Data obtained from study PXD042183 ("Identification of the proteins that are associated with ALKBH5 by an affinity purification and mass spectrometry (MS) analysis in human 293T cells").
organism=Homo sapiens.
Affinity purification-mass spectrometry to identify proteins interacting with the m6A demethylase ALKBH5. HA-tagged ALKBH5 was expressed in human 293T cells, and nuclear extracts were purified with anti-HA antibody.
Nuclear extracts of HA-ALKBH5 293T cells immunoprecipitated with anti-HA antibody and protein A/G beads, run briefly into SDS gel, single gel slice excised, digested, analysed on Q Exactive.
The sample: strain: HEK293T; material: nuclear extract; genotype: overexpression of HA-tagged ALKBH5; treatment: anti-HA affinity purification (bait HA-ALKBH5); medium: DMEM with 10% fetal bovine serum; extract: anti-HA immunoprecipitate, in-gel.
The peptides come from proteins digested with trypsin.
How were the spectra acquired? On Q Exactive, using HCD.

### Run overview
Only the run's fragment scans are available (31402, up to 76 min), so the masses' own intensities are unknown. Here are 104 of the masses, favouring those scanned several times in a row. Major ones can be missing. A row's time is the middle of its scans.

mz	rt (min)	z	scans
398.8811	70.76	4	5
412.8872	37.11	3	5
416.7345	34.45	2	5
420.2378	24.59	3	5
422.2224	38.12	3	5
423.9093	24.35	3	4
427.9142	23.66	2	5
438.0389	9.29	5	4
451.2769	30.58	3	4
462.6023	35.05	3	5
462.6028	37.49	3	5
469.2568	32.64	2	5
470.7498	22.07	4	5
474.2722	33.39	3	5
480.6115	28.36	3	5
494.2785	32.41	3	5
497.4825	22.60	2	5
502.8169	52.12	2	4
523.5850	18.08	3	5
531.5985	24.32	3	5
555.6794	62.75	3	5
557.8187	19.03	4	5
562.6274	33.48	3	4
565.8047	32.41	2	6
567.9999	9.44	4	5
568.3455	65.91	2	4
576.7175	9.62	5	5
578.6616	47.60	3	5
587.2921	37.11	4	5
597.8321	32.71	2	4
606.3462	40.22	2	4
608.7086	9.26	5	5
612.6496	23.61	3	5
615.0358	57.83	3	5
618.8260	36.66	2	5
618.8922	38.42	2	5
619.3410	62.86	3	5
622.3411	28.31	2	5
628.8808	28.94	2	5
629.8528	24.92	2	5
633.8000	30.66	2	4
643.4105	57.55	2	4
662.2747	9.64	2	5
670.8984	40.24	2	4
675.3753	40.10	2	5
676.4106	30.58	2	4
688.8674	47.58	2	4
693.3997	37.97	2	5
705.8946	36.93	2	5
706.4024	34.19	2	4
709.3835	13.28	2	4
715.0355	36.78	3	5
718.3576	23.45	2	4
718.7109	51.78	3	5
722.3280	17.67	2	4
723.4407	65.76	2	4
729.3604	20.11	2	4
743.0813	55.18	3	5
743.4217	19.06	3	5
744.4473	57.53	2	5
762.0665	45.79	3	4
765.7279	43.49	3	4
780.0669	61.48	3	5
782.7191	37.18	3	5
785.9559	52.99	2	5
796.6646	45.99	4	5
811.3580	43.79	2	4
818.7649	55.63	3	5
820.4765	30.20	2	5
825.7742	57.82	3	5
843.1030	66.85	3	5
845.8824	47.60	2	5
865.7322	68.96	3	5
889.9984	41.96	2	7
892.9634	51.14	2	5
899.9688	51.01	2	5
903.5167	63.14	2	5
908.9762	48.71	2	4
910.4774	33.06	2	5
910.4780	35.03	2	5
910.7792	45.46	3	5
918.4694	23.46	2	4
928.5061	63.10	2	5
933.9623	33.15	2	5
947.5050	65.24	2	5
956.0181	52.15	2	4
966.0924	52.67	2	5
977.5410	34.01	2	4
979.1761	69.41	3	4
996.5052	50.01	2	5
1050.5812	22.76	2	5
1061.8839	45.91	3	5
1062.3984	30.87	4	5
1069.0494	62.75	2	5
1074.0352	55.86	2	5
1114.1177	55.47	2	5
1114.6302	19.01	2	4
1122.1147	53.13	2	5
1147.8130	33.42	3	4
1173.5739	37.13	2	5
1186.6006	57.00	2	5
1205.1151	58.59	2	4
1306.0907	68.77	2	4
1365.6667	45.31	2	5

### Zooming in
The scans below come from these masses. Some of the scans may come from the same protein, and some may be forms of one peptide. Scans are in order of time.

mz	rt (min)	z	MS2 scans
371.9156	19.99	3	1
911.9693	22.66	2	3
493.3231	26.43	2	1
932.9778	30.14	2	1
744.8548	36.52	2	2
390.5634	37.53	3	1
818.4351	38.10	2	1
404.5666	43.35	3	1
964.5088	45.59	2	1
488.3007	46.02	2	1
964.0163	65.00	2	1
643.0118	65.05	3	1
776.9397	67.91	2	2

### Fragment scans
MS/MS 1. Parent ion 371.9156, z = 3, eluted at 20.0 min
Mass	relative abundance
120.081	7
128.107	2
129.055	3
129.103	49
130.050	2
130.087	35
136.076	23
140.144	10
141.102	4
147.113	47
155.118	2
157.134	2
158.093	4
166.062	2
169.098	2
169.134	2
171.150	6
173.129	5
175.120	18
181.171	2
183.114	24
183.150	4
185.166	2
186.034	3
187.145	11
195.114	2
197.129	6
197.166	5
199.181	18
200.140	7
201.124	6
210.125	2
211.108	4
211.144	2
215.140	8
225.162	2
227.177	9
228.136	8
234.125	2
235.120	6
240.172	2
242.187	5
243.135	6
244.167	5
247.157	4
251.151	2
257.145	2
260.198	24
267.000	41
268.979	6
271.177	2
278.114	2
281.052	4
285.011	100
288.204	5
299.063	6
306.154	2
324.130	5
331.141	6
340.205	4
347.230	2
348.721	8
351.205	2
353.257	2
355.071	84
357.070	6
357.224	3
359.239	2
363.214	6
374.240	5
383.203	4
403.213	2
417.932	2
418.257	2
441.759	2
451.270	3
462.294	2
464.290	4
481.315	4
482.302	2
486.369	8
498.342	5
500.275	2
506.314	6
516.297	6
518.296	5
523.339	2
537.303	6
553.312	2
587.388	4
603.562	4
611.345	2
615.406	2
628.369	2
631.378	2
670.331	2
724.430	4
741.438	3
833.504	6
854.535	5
Peptide call: KKLEELLIK, almost certain
Peaks accounted for: b2^2 = 129.103; y1-NH3 = 130.087; y1 = 147.113; y3^2 = 187.145; b2-NH3 = 240.172; y2-H2O = 242.187; y2 = 260.198; b3-NH3 = 353.257; b4-H2O = 481.315; b4-NH3 = 482.302; y4 = 486.369; int(KLEE) = 500.275; b5-NH3 = 611.345; y5 = 615.406; b5 = 628.369; b6-NH3 = 724.430; b7 = 854.535

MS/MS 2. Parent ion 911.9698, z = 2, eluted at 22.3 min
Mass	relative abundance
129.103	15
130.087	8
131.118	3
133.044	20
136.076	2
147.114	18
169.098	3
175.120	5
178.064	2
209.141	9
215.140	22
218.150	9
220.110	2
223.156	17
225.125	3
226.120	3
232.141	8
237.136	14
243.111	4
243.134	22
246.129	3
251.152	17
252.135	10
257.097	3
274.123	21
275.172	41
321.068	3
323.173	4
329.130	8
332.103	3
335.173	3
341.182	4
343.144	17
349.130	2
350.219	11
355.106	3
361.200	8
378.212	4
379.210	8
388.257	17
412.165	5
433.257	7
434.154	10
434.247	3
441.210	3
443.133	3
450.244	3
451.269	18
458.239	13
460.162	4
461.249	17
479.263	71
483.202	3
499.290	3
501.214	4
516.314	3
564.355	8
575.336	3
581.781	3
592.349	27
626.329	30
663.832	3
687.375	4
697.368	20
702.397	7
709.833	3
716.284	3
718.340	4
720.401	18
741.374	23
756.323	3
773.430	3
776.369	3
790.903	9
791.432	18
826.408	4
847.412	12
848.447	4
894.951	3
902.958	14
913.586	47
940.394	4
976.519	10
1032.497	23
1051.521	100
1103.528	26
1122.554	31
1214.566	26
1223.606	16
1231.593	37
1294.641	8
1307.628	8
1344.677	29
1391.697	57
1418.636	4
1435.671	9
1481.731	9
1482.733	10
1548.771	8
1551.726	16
Peptide call: EIVHIQAGQC[+57.0215]GNQIGAK, about even; else EIVHLQAGQC[+57.0215]GNQIGAK, about even
The I/L forms fit the peaks equally well.
Fragments explained for the first candidate: y1-H2O = 129.103; y1-NH3 = 130.087; imm(C(cam)) = 133.044; y1 = 147.114; int(VH-CO) = 209.141; a2 = 215.140; y2 = 218.150; int(HI-CO) = 223.156; b2-H2O = 225.125; int(VH) = 237.136; int(NQ) = 243.111; b2 = 243.134; int(HI) = 251.152; y3 = 275.172; int(C[+57.0215]GN) = 332.103; int(IVH) = 350.219; int(HIQ) = 379.210; y4 = 388.257; int(HIQA) = 450.244; a4 = 451.269; int(QC[+57.0215]GN) = 460.162; b4-H2O = 461.249; b4 = 479.263; y5-NH3 = 499.290; y5 = 516.314; a5 = 564.355; b5 = 592.349; y7 = 687.375; b6-H2O = 702.397; b13-NH3^2 = 709.833; b13^2 = 718.340; b6 = 720.401; y14^2 = 741.374; b7-H2O = 773.430; y15^2 = 790.903; b7 = 791.432; y8 = 847.412; b8 = 848.447; parent-H2O^2 = 902.958; b9 = 976.519; y10 = 1032.497; y11 = 1103.528; y12-NH3 = 1214.566; y12 = 1231.593; b12 = 1307.628; y13 = 1344.677; b13-NH3 = 1418.636; b13 = 1435.671; y14 = 1481.731; y14+i = 1482.733; b14 = 1548.771
Probably co-isolated: LC[+57.0215]C[+57.0215]PATAPQEAPAPEGR (2+, m/z 912.93): y1 = 175.120; y2 = 232.141; b2 = 274.123; b3 = 434.154; y4 = 458.239; y6 = 626.329; y7 = 697.368; y8 = 826.408; y10 = 1051.521; y11 = 1122.554; y12 = 1223.606; y13 = 1294.641; y14 = 1391.697; y15 = 1551.726

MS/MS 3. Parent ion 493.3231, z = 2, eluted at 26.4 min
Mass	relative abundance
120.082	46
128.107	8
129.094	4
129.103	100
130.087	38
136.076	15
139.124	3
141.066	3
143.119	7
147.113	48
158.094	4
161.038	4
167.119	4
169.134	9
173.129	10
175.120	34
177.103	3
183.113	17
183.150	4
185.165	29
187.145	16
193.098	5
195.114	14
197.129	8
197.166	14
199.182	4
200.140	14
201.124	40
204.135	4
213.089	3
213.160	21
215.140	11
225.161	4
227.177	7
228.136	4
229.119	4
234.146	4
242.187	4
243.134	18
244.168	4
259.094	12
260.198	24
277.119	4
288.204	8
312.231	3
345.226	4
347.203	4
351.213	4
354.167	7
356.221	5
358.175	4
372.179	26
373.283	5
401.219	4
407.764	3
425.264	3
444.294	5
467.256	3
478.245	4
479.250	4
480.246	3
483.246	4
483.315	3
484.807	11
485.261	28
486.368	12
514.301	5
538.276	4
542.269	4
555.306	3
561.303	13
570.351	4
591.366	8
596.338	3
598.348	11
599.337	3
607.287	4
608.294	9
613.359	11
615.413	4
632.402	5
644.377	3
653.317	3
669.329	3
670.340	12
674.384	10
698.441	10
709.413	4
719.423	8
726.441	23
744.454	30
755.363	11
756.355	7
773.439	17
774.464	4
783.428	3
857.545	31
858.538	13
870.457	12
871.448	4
Relative to scan 1, the neutral mass is about 128.09 Da lighter. Shared peaks include that scan's y1, y2, y4 and y5. Shifted by that mass: scan 1's b7 to 726.441 (b6 here).
Peptide call: KLEELLIK, almost certain
Peaks accounted for: y1-H2O = 129.103; y1-NH3 = 130.087; y1 = 147.113; b2-NH3 = 225.161; b2 = 242.187; y2 = 260.198; int(LEE-H2O) = 354.167; int(ELL) = 356.221; int(LEE) = 372.179; y3 = 373.283; b4-NH3 = 483.246; parent-NH3^2 = 484.807; int(LEEL) = 485.261; y4 = 486.368; b5-NH3 = 596.338; b5 = 613.359; y5 = 615.413; b6-NH3 = 709.413; b6 = 726.441; y6 = 744.454; y7 = 857.545

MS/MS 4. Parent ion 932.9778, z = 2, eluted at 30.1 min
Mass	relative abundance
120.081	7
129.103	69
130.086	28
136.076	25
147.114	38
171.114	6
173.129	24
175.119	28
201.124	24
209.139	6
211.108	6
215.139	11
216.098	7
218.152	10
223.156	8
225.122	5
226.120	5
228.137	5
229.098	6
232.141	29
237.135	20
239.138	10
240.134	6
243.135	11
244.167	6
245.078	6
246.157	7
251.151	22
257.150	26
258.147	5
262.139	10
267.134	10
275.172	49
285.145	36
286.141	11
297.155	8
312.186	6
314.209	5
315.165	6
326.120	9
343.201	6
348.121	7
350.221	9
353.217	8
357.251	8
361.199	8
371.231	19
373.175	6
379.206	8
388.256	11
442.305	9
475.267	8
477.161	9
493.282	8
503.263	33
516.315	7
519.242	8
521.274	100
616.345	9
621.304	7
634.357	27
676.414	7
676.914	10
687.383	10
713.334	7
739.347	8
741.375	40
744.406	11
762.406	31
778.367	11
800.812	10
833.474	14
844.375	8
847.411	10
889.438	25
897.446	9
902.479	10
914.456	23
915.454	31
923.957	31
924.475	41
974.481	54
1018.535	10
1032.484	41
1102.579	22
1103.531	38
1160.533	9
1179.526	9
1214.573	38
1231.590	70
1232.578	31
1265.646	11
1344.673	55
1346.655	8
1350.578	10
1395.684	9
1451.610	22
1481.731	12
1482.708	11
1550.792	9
Peptide call: [+42.0106]-EIVHIQAGQC[+57.0215]GNQIGAK, about even; else [+42.0106]-EIVHLQAGQC[+57.0215]GNQIGAK, about even
The I/L forms fit the peaks equally well.
Fragments explained for the first candidate: y1-H2O = 129.103; y1-NH3 = 130.086; y1 = 147.114; int(IG) = 171.114; y2-NH3 = 201.124; int(VH-CO) = 209.139; y2 = 218.152; int(HI-CO) = 223.156; int(VH) = 237.135; int(HI) = 251.151; a2 = 257.150; y3-NH3 = 258.147; b2-H2O = 267.134; y3 = 275.172; b2 = 285.145; int(IVH) = 350.221; y4-NH3 = 371.231; y4 = 388.256; a4 = 493.282; b4-H2O = 503.263; y5 = 516.315; b4 = 521.274; b5-H2O = 616.345; b5 = 634.357; y7 = 687.383; b13^2 = 739.347; y14^2 = 741.375; b6-H2O = 744.406; y8 = 847.411; b9 = 1018.535; y10 = 1032.484; y11 = 1103.531; y12-NH3 = 1214.573; y12 = 1231.590; y13 = 1344.673; y14 = 1481.731

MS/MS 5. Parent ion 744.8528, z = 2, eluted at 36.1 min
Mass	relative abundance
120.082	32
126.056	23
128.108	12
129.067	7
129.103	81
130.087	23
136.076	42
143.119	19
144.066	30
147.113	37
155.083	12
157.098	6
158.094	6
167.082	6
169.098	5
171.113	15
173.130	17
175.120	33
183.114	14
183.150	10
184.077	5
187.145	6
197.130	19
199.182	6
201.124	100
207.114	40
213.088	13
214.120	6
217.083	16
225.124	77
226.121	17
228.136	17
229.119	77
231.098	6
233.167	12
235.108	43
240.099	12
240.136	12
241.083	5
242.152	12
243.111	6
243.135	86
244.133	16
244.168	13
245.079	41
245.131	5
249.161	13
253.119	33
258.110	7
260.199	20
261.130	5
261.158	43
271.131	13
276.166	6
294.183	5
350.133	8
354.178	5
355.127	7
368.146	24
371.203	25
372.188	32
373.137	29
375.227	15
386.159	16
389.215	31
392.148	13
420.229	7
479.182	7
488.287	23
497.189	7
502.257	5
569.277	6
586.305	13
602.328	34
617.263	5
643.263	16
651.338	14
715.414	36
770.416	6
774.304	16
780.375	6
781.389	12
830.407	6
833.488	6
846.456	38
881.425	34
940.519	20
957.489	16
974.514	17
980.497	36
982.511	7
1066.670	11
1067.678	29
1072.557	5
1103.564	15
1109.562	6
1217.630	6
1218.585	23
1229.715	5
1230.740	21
Peptide call: [+42.0106]-EVDEQMLNVQNK, about even
Peaks accounted for: y1-H2O = 129.103; y1-NH3 = 130.087; a1 = 144.066; y1 = 147.113; a2 = 243.135; y2-NH3 = 244.133; b2-H2O = 253.119; y2 = 261.158; b2 = 271.131; int(DEQ-H2O) = 355.127; b3-H2O = 368.146; y3-NH3 = 372.188; int(DEQ) = 373.137; b3 = 386.159; y3 = 389.215; y4 = 488.287; b4-H2O = 497.189; y5 = 602.328; b5 = 643.263; y6 = 715.414; b6 = 774.304; y7 = 846.456; y8-NH3 = 957.489; y8 = 974.514; y9 = 1103.564; y10 = 1218.585

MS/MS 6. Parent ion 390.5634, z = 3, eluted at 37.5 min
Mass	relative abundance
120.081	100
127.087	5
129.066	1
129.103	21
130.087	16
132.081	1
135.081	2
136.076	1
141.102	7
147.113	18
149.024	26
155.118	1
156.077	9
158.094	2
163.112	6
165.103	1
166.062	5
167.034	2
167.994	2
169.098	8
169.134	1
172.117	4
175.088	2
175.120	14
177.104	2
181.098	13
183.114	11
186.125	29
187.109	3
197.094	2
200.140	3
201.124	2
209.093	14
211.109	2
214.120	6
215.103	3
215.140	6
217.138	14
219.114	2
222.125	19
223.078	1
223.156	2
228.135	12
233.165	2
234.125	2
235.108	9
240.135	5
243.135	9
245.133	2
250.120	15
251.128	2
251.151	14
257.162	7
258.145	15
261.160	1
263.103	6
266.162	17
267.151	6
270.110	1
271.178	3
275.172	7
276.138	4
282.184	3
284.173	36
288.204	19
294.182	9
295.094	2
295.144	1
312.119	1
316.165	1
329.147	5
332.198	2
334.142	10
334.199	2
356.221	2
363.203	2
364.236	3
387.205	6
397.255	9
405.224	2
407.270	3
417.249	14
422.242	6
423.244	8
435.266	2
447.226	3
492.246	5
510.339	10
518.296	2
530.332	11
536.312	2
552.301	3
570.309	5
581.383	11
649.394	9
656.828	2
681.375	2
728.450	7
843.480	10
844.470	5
Peptide call: LNVDFALIHK, almost certain
Peaks accounted for: imm(F) = 120.081; y1-H2O = 129.103; y1-NH3 = 130.087; y1 = 147.113; a2 = 200.140; b2-NH3 = 211.109; b2 = 228.135; y2-H2O = 266.162; y2 = 284.173; int(NVD) = 329.147; int(FAL) = 332.198; int(DFA) = 334.142; int(LIH) = 364.236; y3 = 397.255; y7^2 = 422.242; int(DFAL) = 447.226; y4 = 510.339; y5 = 581.383; y6 = 728.450; y7 = 843.480

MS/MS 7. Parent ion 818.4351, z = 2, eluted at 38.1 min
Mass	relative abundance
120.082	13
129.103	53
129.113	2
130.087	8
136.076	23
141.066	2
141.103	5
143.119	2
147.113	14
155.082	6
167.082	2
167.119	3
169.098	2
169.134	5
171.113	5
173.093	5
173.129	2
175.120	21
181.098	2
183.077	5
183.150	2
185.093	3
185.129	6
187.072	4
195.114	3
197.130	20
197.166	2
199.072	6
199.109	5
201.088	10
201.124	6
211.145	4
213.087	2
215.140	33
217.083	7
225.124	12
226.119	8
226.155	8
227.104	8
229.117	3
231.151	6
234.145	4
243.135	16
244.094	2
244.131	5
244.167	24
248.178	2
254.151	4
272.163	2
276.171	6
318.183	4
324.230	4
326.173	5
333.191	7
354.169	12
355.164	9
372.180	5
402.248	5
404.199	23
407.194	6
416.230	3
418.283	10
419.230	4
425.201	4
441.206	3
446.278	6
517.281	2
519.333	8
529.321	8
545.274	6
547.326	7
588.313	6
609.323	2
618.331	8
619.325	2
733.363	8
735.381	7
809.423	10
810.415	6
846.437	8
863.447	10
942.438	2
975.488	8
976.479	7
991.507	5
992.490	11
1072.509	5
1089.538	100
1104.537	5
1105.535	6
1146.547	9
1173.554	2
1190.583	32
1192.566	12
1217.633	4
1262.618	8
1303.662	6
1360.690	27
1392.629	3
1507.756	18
Peptide call: KFGLTPEQFGENLR, almost certain
Peaks accounted for: imm(F) = 120.082; imm(R) = 129.113; y1 = 175.120; a2 = 248.178; int(GLT-H2O) = 254.151; int(GLT) = 272.163; b2 = 276.171; int(FGL) = 318.183; b3 = 333.191; int(PEQ) = 355.164; y3 = 402.248; a4 = 418.283; int(FGLT) = 419.230; b4 = 446.278; a5 = 519.333; b5-H2O = 529.321; y9^2 = 545.274; b5 = 547.326; y5 = 588.313; y6 = 735.381; parent-H2O^2 = 809.423; y7 = 863.447; y8 = 992.490; y9-NH3 = 1072.509; y9 = 1089.538; y10-NH3 = 1173.554; y10 = 1190.583; y11 = 1303.662; y12 = 1360.690; y13 = 1507.756

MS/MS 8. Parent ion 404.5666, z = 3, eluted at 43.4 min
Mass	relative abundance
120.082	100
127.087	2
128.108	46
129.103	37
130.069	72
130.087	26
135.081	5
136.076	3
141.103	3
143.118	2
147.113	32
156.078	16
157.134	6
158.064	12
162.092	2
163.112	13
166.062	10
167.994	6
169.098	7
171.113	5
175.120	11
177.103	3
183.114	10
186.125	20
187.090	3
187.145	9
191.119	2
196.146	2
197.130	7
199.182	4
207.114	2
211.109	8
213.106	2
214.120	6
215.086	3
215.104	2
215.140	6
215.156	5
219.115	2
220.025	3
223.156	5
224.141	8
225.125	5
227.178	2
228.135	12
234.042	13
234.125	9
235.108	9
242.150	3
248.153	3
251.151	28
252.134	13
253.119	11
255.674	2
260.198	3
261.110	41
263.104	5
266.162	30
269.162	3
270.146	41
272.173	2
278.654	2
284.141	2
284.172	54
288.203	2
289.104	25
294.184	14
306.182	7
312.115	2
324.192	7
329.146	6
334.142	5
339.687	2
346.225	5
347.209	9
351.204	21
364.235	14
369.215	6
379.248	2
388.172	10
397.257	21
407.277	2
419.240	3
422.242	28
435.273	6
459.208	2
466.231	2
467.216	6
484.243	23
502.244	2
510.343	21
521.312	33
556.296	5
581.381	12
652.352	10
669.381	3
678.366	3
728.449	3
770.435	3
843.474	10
Relative to scan 6, this peptide measures about 42.01 Da heavier. Recurring here: that scan's y1, y2, y3, y4, y5, y6, y7 and y7^2. Moved by the same mass: that scan's b2 to 270.146.
Peptide call: [+42.0106]-LNVDFALIHK, more likely than not
Peaks accounted for: imm(F) = 120.082; a1 = 128.108; y1-H2O = 129.103; y1-NH3 = 130.087; y1 = 147.113; int(NV-CO) = 186.125; int(FA-CO) = 191.119; int(LI-CO) = 199.182; int(NV) = 214.120; int(VD) = 215.104; int(FA) = 219.115; int(IH-CO) = 223.156; int(LI) = 227.178; int(DF-CO) = 235.108; a2 = 242.150; int(IH) = 251.151; b2-H2O = 252.134; b2-NH3 = 253.119; y4^2 = 255.674; int(DF) = 263.104; y2-H2O = 266.162; b2 = 270.146; y2 = 284.172; int(NVD) = 329.146; int(DFA) = 334.142; b3-H2O = 351.204; int(LIH) = 364.235; b3 = 369.215; y3-H2O = 379.248; y3 = 397.257; y7^2 = 422.242; int(ALIH) = 435.273; b4-H2O = 466.231; b4-NH3 = 467.216; b4 = 484.243; y4 = 510.343; y5 = 581.381; y6 = 728.449; y7 = 843.474

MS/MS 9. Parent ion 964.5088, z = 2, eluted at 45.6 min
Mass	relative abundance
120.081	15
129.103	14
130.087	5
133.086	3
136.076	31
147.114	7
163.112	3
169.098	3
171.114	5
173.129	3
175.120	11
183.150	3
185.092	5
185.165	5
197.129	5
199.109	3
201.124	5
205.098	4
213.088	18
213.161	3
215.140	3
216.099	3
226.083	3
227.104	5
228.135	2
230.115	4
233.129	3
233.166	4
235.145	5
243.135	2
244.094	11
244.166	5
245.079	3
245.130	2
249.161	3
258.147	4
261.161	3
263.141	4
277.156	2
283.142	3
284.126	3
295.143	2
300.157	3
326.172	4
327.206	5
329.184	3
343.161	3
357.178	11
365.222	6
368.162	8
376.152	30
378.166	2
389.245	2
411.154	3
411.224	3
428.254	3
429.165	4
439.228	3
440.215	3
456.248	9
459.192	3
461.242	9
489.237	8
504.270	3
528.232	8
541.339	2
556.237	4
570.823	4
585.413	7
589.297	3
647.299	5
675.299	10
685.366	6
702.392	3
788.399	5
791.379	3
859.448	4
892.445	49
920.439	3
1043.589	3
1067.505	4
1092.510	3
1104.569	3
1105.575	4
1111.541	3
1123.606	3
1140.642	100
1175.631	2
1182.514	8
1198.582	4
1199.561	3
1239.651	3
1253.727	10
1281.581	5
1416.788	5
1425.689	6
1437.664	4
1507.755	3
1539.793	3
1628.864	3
Peptide call: LGEPDYIPSQQDILLAR, highly likely
Peaks accounted for: imm(Y) = 136.076; b2 = 171.114; y1 = 175.120; int(GEP) = 284.126; b3 = 300.157; int(QDI) = 357.178; int(PDY) = 376.152; int(YIPS) = 461.242; int(PDYI) = 489.237; int(PSQQD) = 556.237; y10^2 = 570.823; y5 = 585.413; b6 = 675.299; y9 = 1043.589; y10-NH3 = 1123.606; y10 = 1140.642; y11 = 1253.727; y12 = 1416.788; y14 = 1628.864

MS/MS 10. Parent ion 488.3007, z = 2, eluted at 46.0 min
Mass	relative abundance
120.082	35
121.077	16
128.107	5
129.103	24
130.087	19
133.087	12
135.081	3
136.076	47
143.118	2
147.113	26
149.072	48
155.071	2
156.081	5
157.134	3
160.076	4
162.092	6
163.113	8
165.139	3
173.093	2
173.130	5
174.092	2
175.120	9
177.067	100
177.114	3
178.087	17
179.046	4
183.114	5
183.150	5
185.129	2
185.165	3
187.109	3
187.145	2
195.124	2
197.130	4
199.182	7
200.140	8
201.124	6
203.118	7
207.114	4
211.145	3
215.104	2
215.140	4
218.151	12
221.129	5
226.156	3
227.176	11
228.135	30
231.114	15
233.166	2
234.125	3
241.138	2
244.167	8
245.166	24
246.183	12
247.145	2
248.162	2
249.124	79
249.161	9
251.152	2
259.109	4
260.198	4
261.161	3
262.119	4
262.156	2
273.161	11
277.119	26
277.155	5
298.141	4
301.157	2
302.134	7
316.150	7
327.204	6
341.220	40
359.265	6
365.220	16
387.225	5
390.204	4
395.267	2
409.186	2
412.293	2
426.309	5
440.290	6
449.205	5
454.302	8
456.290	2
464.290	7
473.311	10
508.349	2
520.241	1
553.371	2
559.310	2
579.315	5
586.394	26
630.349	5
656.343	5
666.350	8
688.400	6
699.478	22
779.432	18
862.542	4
Peptide call: [+42.0106]-AYILNLVK, highly likely
Peaks accounted for: y1-H2O = 129.103; y1-NH3 = 130.087; imm(Y) = 136.076; y1 = 147.113; y2 = 246.183; a2 = 249.124; b2-H2O = 259.109; b2 = 277.119; int(NLV) = 327.204; int(ILN) = 341.220; y3 = 359.265; b3 = 390.204; int(LNLV) = 440.290; int(ILNL) = 454.302; y4 = 473.311; y5 = 586.394; y6 = 699.478; y7 = 862.542

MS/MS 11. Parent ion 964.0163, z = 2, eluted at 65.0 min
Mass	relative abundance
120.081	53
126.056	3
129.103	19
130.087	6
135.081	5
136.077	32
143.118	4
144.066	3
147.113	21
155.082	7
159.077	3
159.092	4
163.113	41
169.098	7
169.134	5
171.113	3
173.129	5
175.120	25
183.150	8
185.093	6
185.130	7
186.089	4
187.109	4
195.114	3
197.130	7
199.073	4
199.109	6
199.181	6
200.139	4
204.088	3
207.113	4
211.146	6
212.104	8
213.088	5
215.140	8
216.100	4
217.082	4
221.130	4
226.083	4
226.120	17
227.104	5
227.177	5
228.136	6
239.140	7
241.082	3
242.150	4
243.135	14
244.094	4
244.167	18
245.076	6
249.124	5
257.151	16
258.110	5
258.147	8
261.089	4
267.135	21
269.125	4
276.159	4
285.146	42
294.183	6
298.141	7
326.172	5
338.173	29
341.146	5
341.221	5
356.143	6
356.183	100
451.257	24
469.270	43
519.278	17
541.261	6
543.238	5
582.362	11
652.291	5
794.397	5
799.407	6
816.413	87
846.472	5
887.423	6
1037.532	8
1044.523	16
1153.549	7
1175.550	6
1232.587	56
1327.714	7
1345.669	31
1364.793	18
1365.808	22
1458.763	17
Peptide call: [+42.0106]-ELAILLGMLDPAEKDEK, highly likely
Peaks accounted for: y1-H2O = 129.103; y1-NH3 = 130.087; int(LG-CO) = 143.118; a1 = 144.066; y1 = 147.113; int(PA) = 169.098; int(LG) = 171.113; int(DP-CO) = 185.093; int(LA) = 185.130; int(IL-CO) = 199.181; int(DP) = 213.088; int(DE-CO) = 217.082; int(IL) = 227.177; int(DE) = 245.076; a2 = 257.151; y2-H2O = 258.147; b2-H2O = 267.135; y2 = 276.159; b2 = 285.146; int(PAE) = 298.141; int(LDP) = 326.172; b3-H2O = 338.173; b3 = 356.183; b4-H2O = 451.257; b4 = 469.270; y4 = 519.278; int(PAEKD) = 541.261; y7 = 816.413; y9 = 1044.523; y11 = 1232.587; y12 = 1345.669; y13 = 1458.763

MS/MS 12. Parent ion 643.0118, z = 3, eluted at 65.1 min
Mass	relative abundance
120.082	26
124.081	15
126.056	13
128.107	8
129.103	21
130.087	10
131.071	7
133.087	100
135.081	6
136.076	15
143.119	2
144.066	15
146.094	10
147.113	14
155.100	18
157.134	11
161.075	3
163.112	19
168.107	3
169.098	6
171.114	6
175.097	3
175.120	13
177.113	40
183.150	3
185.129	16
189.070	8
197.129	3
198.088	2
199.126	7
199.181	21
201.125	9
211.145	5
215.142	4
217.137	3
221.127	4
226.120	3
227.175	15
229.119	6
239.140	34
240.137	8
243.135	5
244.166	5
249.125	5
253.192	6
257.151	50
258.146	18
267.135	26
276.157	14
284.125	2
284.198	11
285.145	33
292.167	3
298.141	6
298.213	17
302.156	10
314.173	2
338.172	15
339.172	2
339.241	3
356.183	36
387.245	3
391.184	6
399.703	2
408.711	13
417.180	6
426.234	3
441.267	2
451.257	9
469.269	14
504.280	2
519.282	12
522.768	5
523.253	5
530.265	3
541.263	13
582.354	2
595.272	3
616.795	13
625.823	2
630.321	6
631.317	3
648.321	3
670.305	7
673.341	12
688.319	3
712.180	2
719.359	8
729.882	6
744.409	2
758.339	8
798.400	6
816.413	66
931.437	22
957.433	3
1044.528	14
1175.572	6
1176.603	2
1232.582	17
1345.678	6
The same neutral mass as scan 11, in a different charge state and at about the same time. Shared peaks include that scan's b4, y1, y2, y4, y7, y9, y11 and y12.
Peptide call: [+42.0106]-ELAILLGMLDPAEKDEK, highly likely
Peaks accounted for: y1-H2O = 129.103; y1-NH3 = 130.087; int(LG-CO) = 143.119; a1 = 144.066; y1 = 147.113; int(LA-CO) = 157.134; int(GM-CO) = 161.075; int(PA) = 169.098; int(LG) = 171.114; int(LA) = 185.129; int(GM) = 189.070; int(IL-CO) = 199.181; int(LD-CO) = 201.125; int(IL) = 227.175; int(LD) = 229.119; a2 = 257.151; y2-H2O = 258.146; b2-H2O = 267.135; y2 = 276.157; int(DPA) = 284.125; int(LLG) = 284.198; b2 = 285.145; int(PAE) = 298.141; int(LAI) = 298.213; int(LGM) = 302.156; b3-H2O = 338.172; b3 = 356.183; y3 = 391.184; y7-H2O^2 = 399.703; y7^2 = 408.711; int(GMLD) = 417.180; int(PAEK) = 426.234; b4-H2O = 451.257; b4 = 469.269; y4 = 519.282; y9^2 = 522.768; int(PAEKD) = 541.263; b5 = 582.354; y11^2 = 616.795; y5-H2O = 630.321; y5 = 648.321; int(PAEKDE) = 670.305; y12^2 = 673.341; y6 = 719.359; y13^2 = 729.882; y7-H2O = 798.400; y7 = 816.413; y8 = 931.437; y9 = 1044.528; y10 = 1175.572; y11 = 1232.582; y12 = 1345.678

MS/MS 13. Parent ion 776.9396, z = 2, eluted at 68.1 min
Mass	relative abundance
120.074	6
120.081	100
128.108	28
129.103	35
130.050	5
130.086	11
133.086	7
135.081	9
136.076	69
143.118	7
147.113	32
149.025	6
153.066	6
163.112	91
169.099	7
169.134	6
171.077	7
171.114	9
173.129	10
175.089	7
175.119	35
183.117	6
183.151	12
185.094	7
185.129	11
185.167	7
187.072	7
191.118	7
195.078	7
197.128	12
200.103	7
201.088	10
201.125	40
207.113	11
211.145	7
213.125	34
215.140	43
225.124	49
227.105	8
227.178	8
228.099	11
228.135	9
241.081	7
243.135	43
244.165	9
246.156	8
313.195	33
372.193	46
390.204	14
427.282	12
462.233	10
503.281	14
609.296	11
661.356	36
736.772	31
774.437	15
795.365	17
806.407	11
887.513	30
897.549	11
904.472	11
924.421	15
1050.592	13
Peptide call: no reliable match

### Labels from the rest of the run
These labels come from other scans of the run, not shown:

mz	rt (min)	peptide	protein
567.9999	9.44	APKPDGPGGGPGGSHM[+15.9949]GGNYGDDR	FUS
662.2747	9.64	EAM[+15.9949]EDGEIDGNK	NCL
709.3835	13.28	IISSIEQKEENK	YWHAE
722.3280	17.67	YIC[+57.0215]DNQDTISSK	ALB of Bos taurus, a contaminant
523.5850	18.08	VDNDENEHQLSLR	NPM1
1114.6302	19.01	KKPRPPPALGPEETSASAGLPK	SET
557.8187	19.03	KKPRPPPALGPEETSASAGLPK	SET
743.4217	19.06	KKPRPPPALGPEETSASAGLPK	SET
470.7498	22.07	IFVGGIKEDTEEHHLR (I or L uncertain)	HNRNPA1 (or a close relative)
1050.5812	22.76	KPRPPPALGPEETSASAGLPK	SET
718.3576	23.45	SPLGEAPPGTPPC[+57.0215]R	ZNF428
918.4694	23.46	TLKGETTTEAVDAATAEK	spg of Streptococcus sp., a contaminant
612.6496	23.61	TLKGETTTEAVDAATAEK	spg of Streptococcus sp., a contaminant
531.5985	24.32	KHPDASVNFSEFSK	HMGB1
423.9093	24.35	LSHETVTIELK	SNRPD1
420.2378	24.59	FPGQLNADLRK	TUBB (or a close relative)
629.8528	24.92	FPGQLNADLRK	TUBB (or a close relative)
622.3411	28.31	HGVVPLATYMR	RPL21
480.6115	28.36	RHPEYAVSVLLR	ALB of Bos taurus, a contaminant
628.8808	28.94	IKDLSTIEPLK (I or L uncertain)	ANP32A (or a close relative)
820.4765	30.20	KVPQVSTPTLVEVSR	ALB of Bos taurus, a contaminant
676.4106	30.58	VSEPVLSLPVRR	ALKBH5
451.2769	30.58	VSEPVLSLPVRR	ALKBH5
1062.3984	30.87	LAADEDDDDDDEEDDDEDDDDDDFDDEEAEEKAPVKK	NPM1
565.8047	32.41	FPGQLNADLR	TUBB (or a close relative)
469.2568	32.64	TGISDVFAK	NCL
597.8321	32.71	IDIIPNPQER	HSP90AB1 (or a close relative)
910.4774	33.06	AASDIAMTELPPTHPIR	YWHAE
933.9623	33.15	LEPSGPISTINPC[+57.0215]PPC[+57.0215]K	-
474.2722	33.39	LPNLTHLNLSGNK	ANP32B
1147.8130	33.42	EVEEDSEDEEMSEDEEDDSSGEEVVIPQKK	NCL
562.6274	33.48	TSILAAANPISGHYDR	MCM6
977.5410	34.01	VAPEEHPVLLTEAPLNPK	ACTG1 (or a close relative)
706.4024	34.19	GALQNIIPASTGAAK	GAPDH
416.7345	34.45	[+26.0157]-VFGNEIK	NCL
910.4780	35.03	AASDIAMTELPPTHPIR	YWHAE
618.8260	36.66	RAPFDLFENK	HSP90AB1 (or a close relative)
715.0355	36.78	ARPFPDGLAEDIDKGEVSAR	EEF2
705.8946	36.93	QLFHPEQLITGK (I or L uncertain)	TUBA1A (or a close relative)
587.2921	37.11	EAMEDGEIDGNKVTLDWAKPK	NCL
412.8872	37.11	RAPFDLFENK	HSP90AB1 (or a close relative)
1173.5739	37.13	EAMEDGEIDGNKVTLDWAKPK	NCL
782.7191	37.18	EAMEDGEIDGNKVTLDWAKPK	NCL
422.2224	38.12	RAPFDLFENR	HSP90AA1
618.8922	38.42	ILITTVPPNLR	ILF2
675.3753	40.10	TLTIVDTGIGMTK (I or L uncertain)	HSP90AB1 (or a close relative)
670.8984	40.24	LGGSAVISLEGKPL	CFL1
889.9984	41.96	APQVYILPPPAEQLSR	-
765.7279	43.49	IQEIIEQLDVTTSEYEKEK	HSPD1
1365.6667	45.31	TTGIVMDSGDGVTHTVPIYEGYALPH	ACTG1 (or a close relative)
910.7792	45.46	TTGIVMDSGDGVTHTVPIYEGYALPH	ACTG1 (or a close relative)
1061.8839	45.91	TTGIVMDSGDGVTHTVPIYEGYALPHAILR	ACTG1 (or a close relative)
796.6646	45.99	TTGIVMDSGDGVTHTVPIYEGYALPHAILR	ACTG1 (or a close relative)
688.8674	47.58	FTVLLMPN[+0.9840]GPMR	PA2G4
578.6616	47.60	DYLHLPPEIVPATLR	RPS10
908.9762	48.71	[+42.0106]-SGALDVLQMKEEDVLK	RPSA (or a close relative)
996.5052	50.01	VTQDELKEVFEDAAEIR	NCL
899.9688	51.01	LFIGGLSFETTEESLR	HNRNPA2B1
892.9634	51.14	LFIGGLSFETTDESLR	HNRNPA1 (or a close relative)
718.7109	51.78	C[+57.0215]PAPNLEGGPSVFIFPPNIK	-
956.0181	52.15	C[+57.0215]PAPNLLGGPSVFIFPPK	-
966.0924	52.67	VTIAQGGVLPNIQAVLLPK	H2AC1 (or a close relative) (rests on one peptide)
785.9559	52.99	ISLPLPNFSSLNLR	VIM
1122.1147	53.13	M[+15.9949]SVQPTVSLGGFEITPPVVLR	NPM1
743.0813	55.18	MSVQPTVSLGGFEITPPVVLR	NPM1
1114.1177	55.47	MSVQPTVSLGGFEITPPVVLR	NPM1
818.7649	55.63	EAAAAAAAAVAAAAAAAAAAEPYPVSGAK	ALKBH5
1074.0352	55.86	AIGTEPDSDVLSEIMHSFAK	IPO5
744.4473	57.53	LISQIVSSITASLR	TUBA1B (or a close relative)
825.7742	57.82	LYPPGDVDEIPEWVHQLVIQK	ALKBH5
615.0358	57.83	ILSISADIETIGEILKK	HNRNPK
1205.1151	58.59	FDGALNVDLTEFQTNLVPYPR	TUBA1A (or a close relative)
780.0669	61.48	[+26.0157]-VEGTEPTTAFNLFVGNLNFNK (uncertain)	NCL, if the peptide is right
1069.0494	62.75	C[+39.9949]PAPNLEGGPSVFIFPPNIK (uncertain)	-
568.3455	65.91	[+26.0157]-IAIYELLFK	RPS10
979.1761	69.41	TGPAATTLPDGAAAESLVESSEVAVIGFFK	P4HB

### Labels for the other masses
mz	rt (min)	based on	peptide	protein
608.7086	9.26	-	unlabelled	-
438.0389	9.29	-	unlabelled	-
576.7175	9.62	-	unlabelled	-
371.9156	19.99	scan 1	KKLEELLIK	SUPT6H
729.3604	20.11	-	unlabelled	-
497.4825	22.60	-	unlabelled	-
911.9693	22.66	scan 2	EIVHIQAGQC[+57.0215]GNQIGAK (I or L uncertain)	TUBB (or a close relative)
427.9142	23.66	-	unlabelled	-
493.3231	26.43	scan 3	KLEELLIK	SUPT6H
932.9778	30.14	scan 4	[+42.0106]-EIVHIQAGQC[+57.0215]GNQIGAK (I or L uncertain)	TUBB (or a close relative)
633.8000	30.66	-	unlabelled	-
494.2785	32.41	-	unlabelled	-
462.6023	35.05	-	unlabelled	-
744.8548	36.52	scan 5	[+42.0106]-EVDEQMLNVQNK (uncertain)	TUBB (or a close relative), if the peptide is right
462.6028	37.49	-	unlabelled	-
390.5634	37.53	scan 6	LNVDFALIHK	PRPS1 (or a close relative)
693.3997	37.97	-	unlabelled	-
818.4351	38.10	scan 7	KFGLTPEQFGENLR	SUPT6H
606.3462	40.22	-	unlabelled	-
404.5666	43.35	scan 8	[+42.0106]-LNVDFALIHK (uncertain)	PRPS1 (or a close relative), if the peptide is right
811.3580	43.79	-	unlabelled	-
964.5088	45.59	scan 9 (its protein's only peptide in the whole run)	LGEPDYIPSQQDILLAR	GNA13 (rests on one peptide)
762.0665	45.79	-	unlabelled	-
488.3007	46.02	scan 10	[+42.0106]-AYILNLVK	CCT4
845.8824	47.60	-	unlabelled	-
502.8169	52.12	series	likely an ethoxylated polymer, in a series with steps of C2H4O	-
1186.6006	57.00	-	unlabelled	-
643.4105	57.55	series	likely an ethoxylated polymer, in a series with steps of C2H4O	-
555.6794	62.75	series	likely an ethoxylated polymer, in a series with steps of C2H4O	-
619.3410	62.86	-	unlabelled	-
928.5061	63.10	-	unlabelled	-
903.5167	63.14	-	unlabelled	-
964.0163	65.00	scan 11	[+42.0106]-ELAILLGMLDPAEKDEK	PRDX6
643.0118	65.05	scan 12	[+42.0106]-ELAILLGMLDPAEKDEK	PRDX6
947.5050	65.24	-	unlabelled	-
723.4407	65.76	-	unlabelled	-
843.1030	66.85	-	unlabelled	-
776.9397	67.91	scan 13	unlabelled	-
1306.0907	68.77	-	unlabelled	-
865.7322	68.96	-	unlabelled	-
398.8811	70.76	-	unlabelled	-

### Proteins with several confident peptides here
- Scans 1, 3 and 7: 3 peptides of Transcription elongation factor SPT6 (SUPT6H, Q7KZ85). These scans cover residues 538-551 and 1441-1449 of its 1726 residues.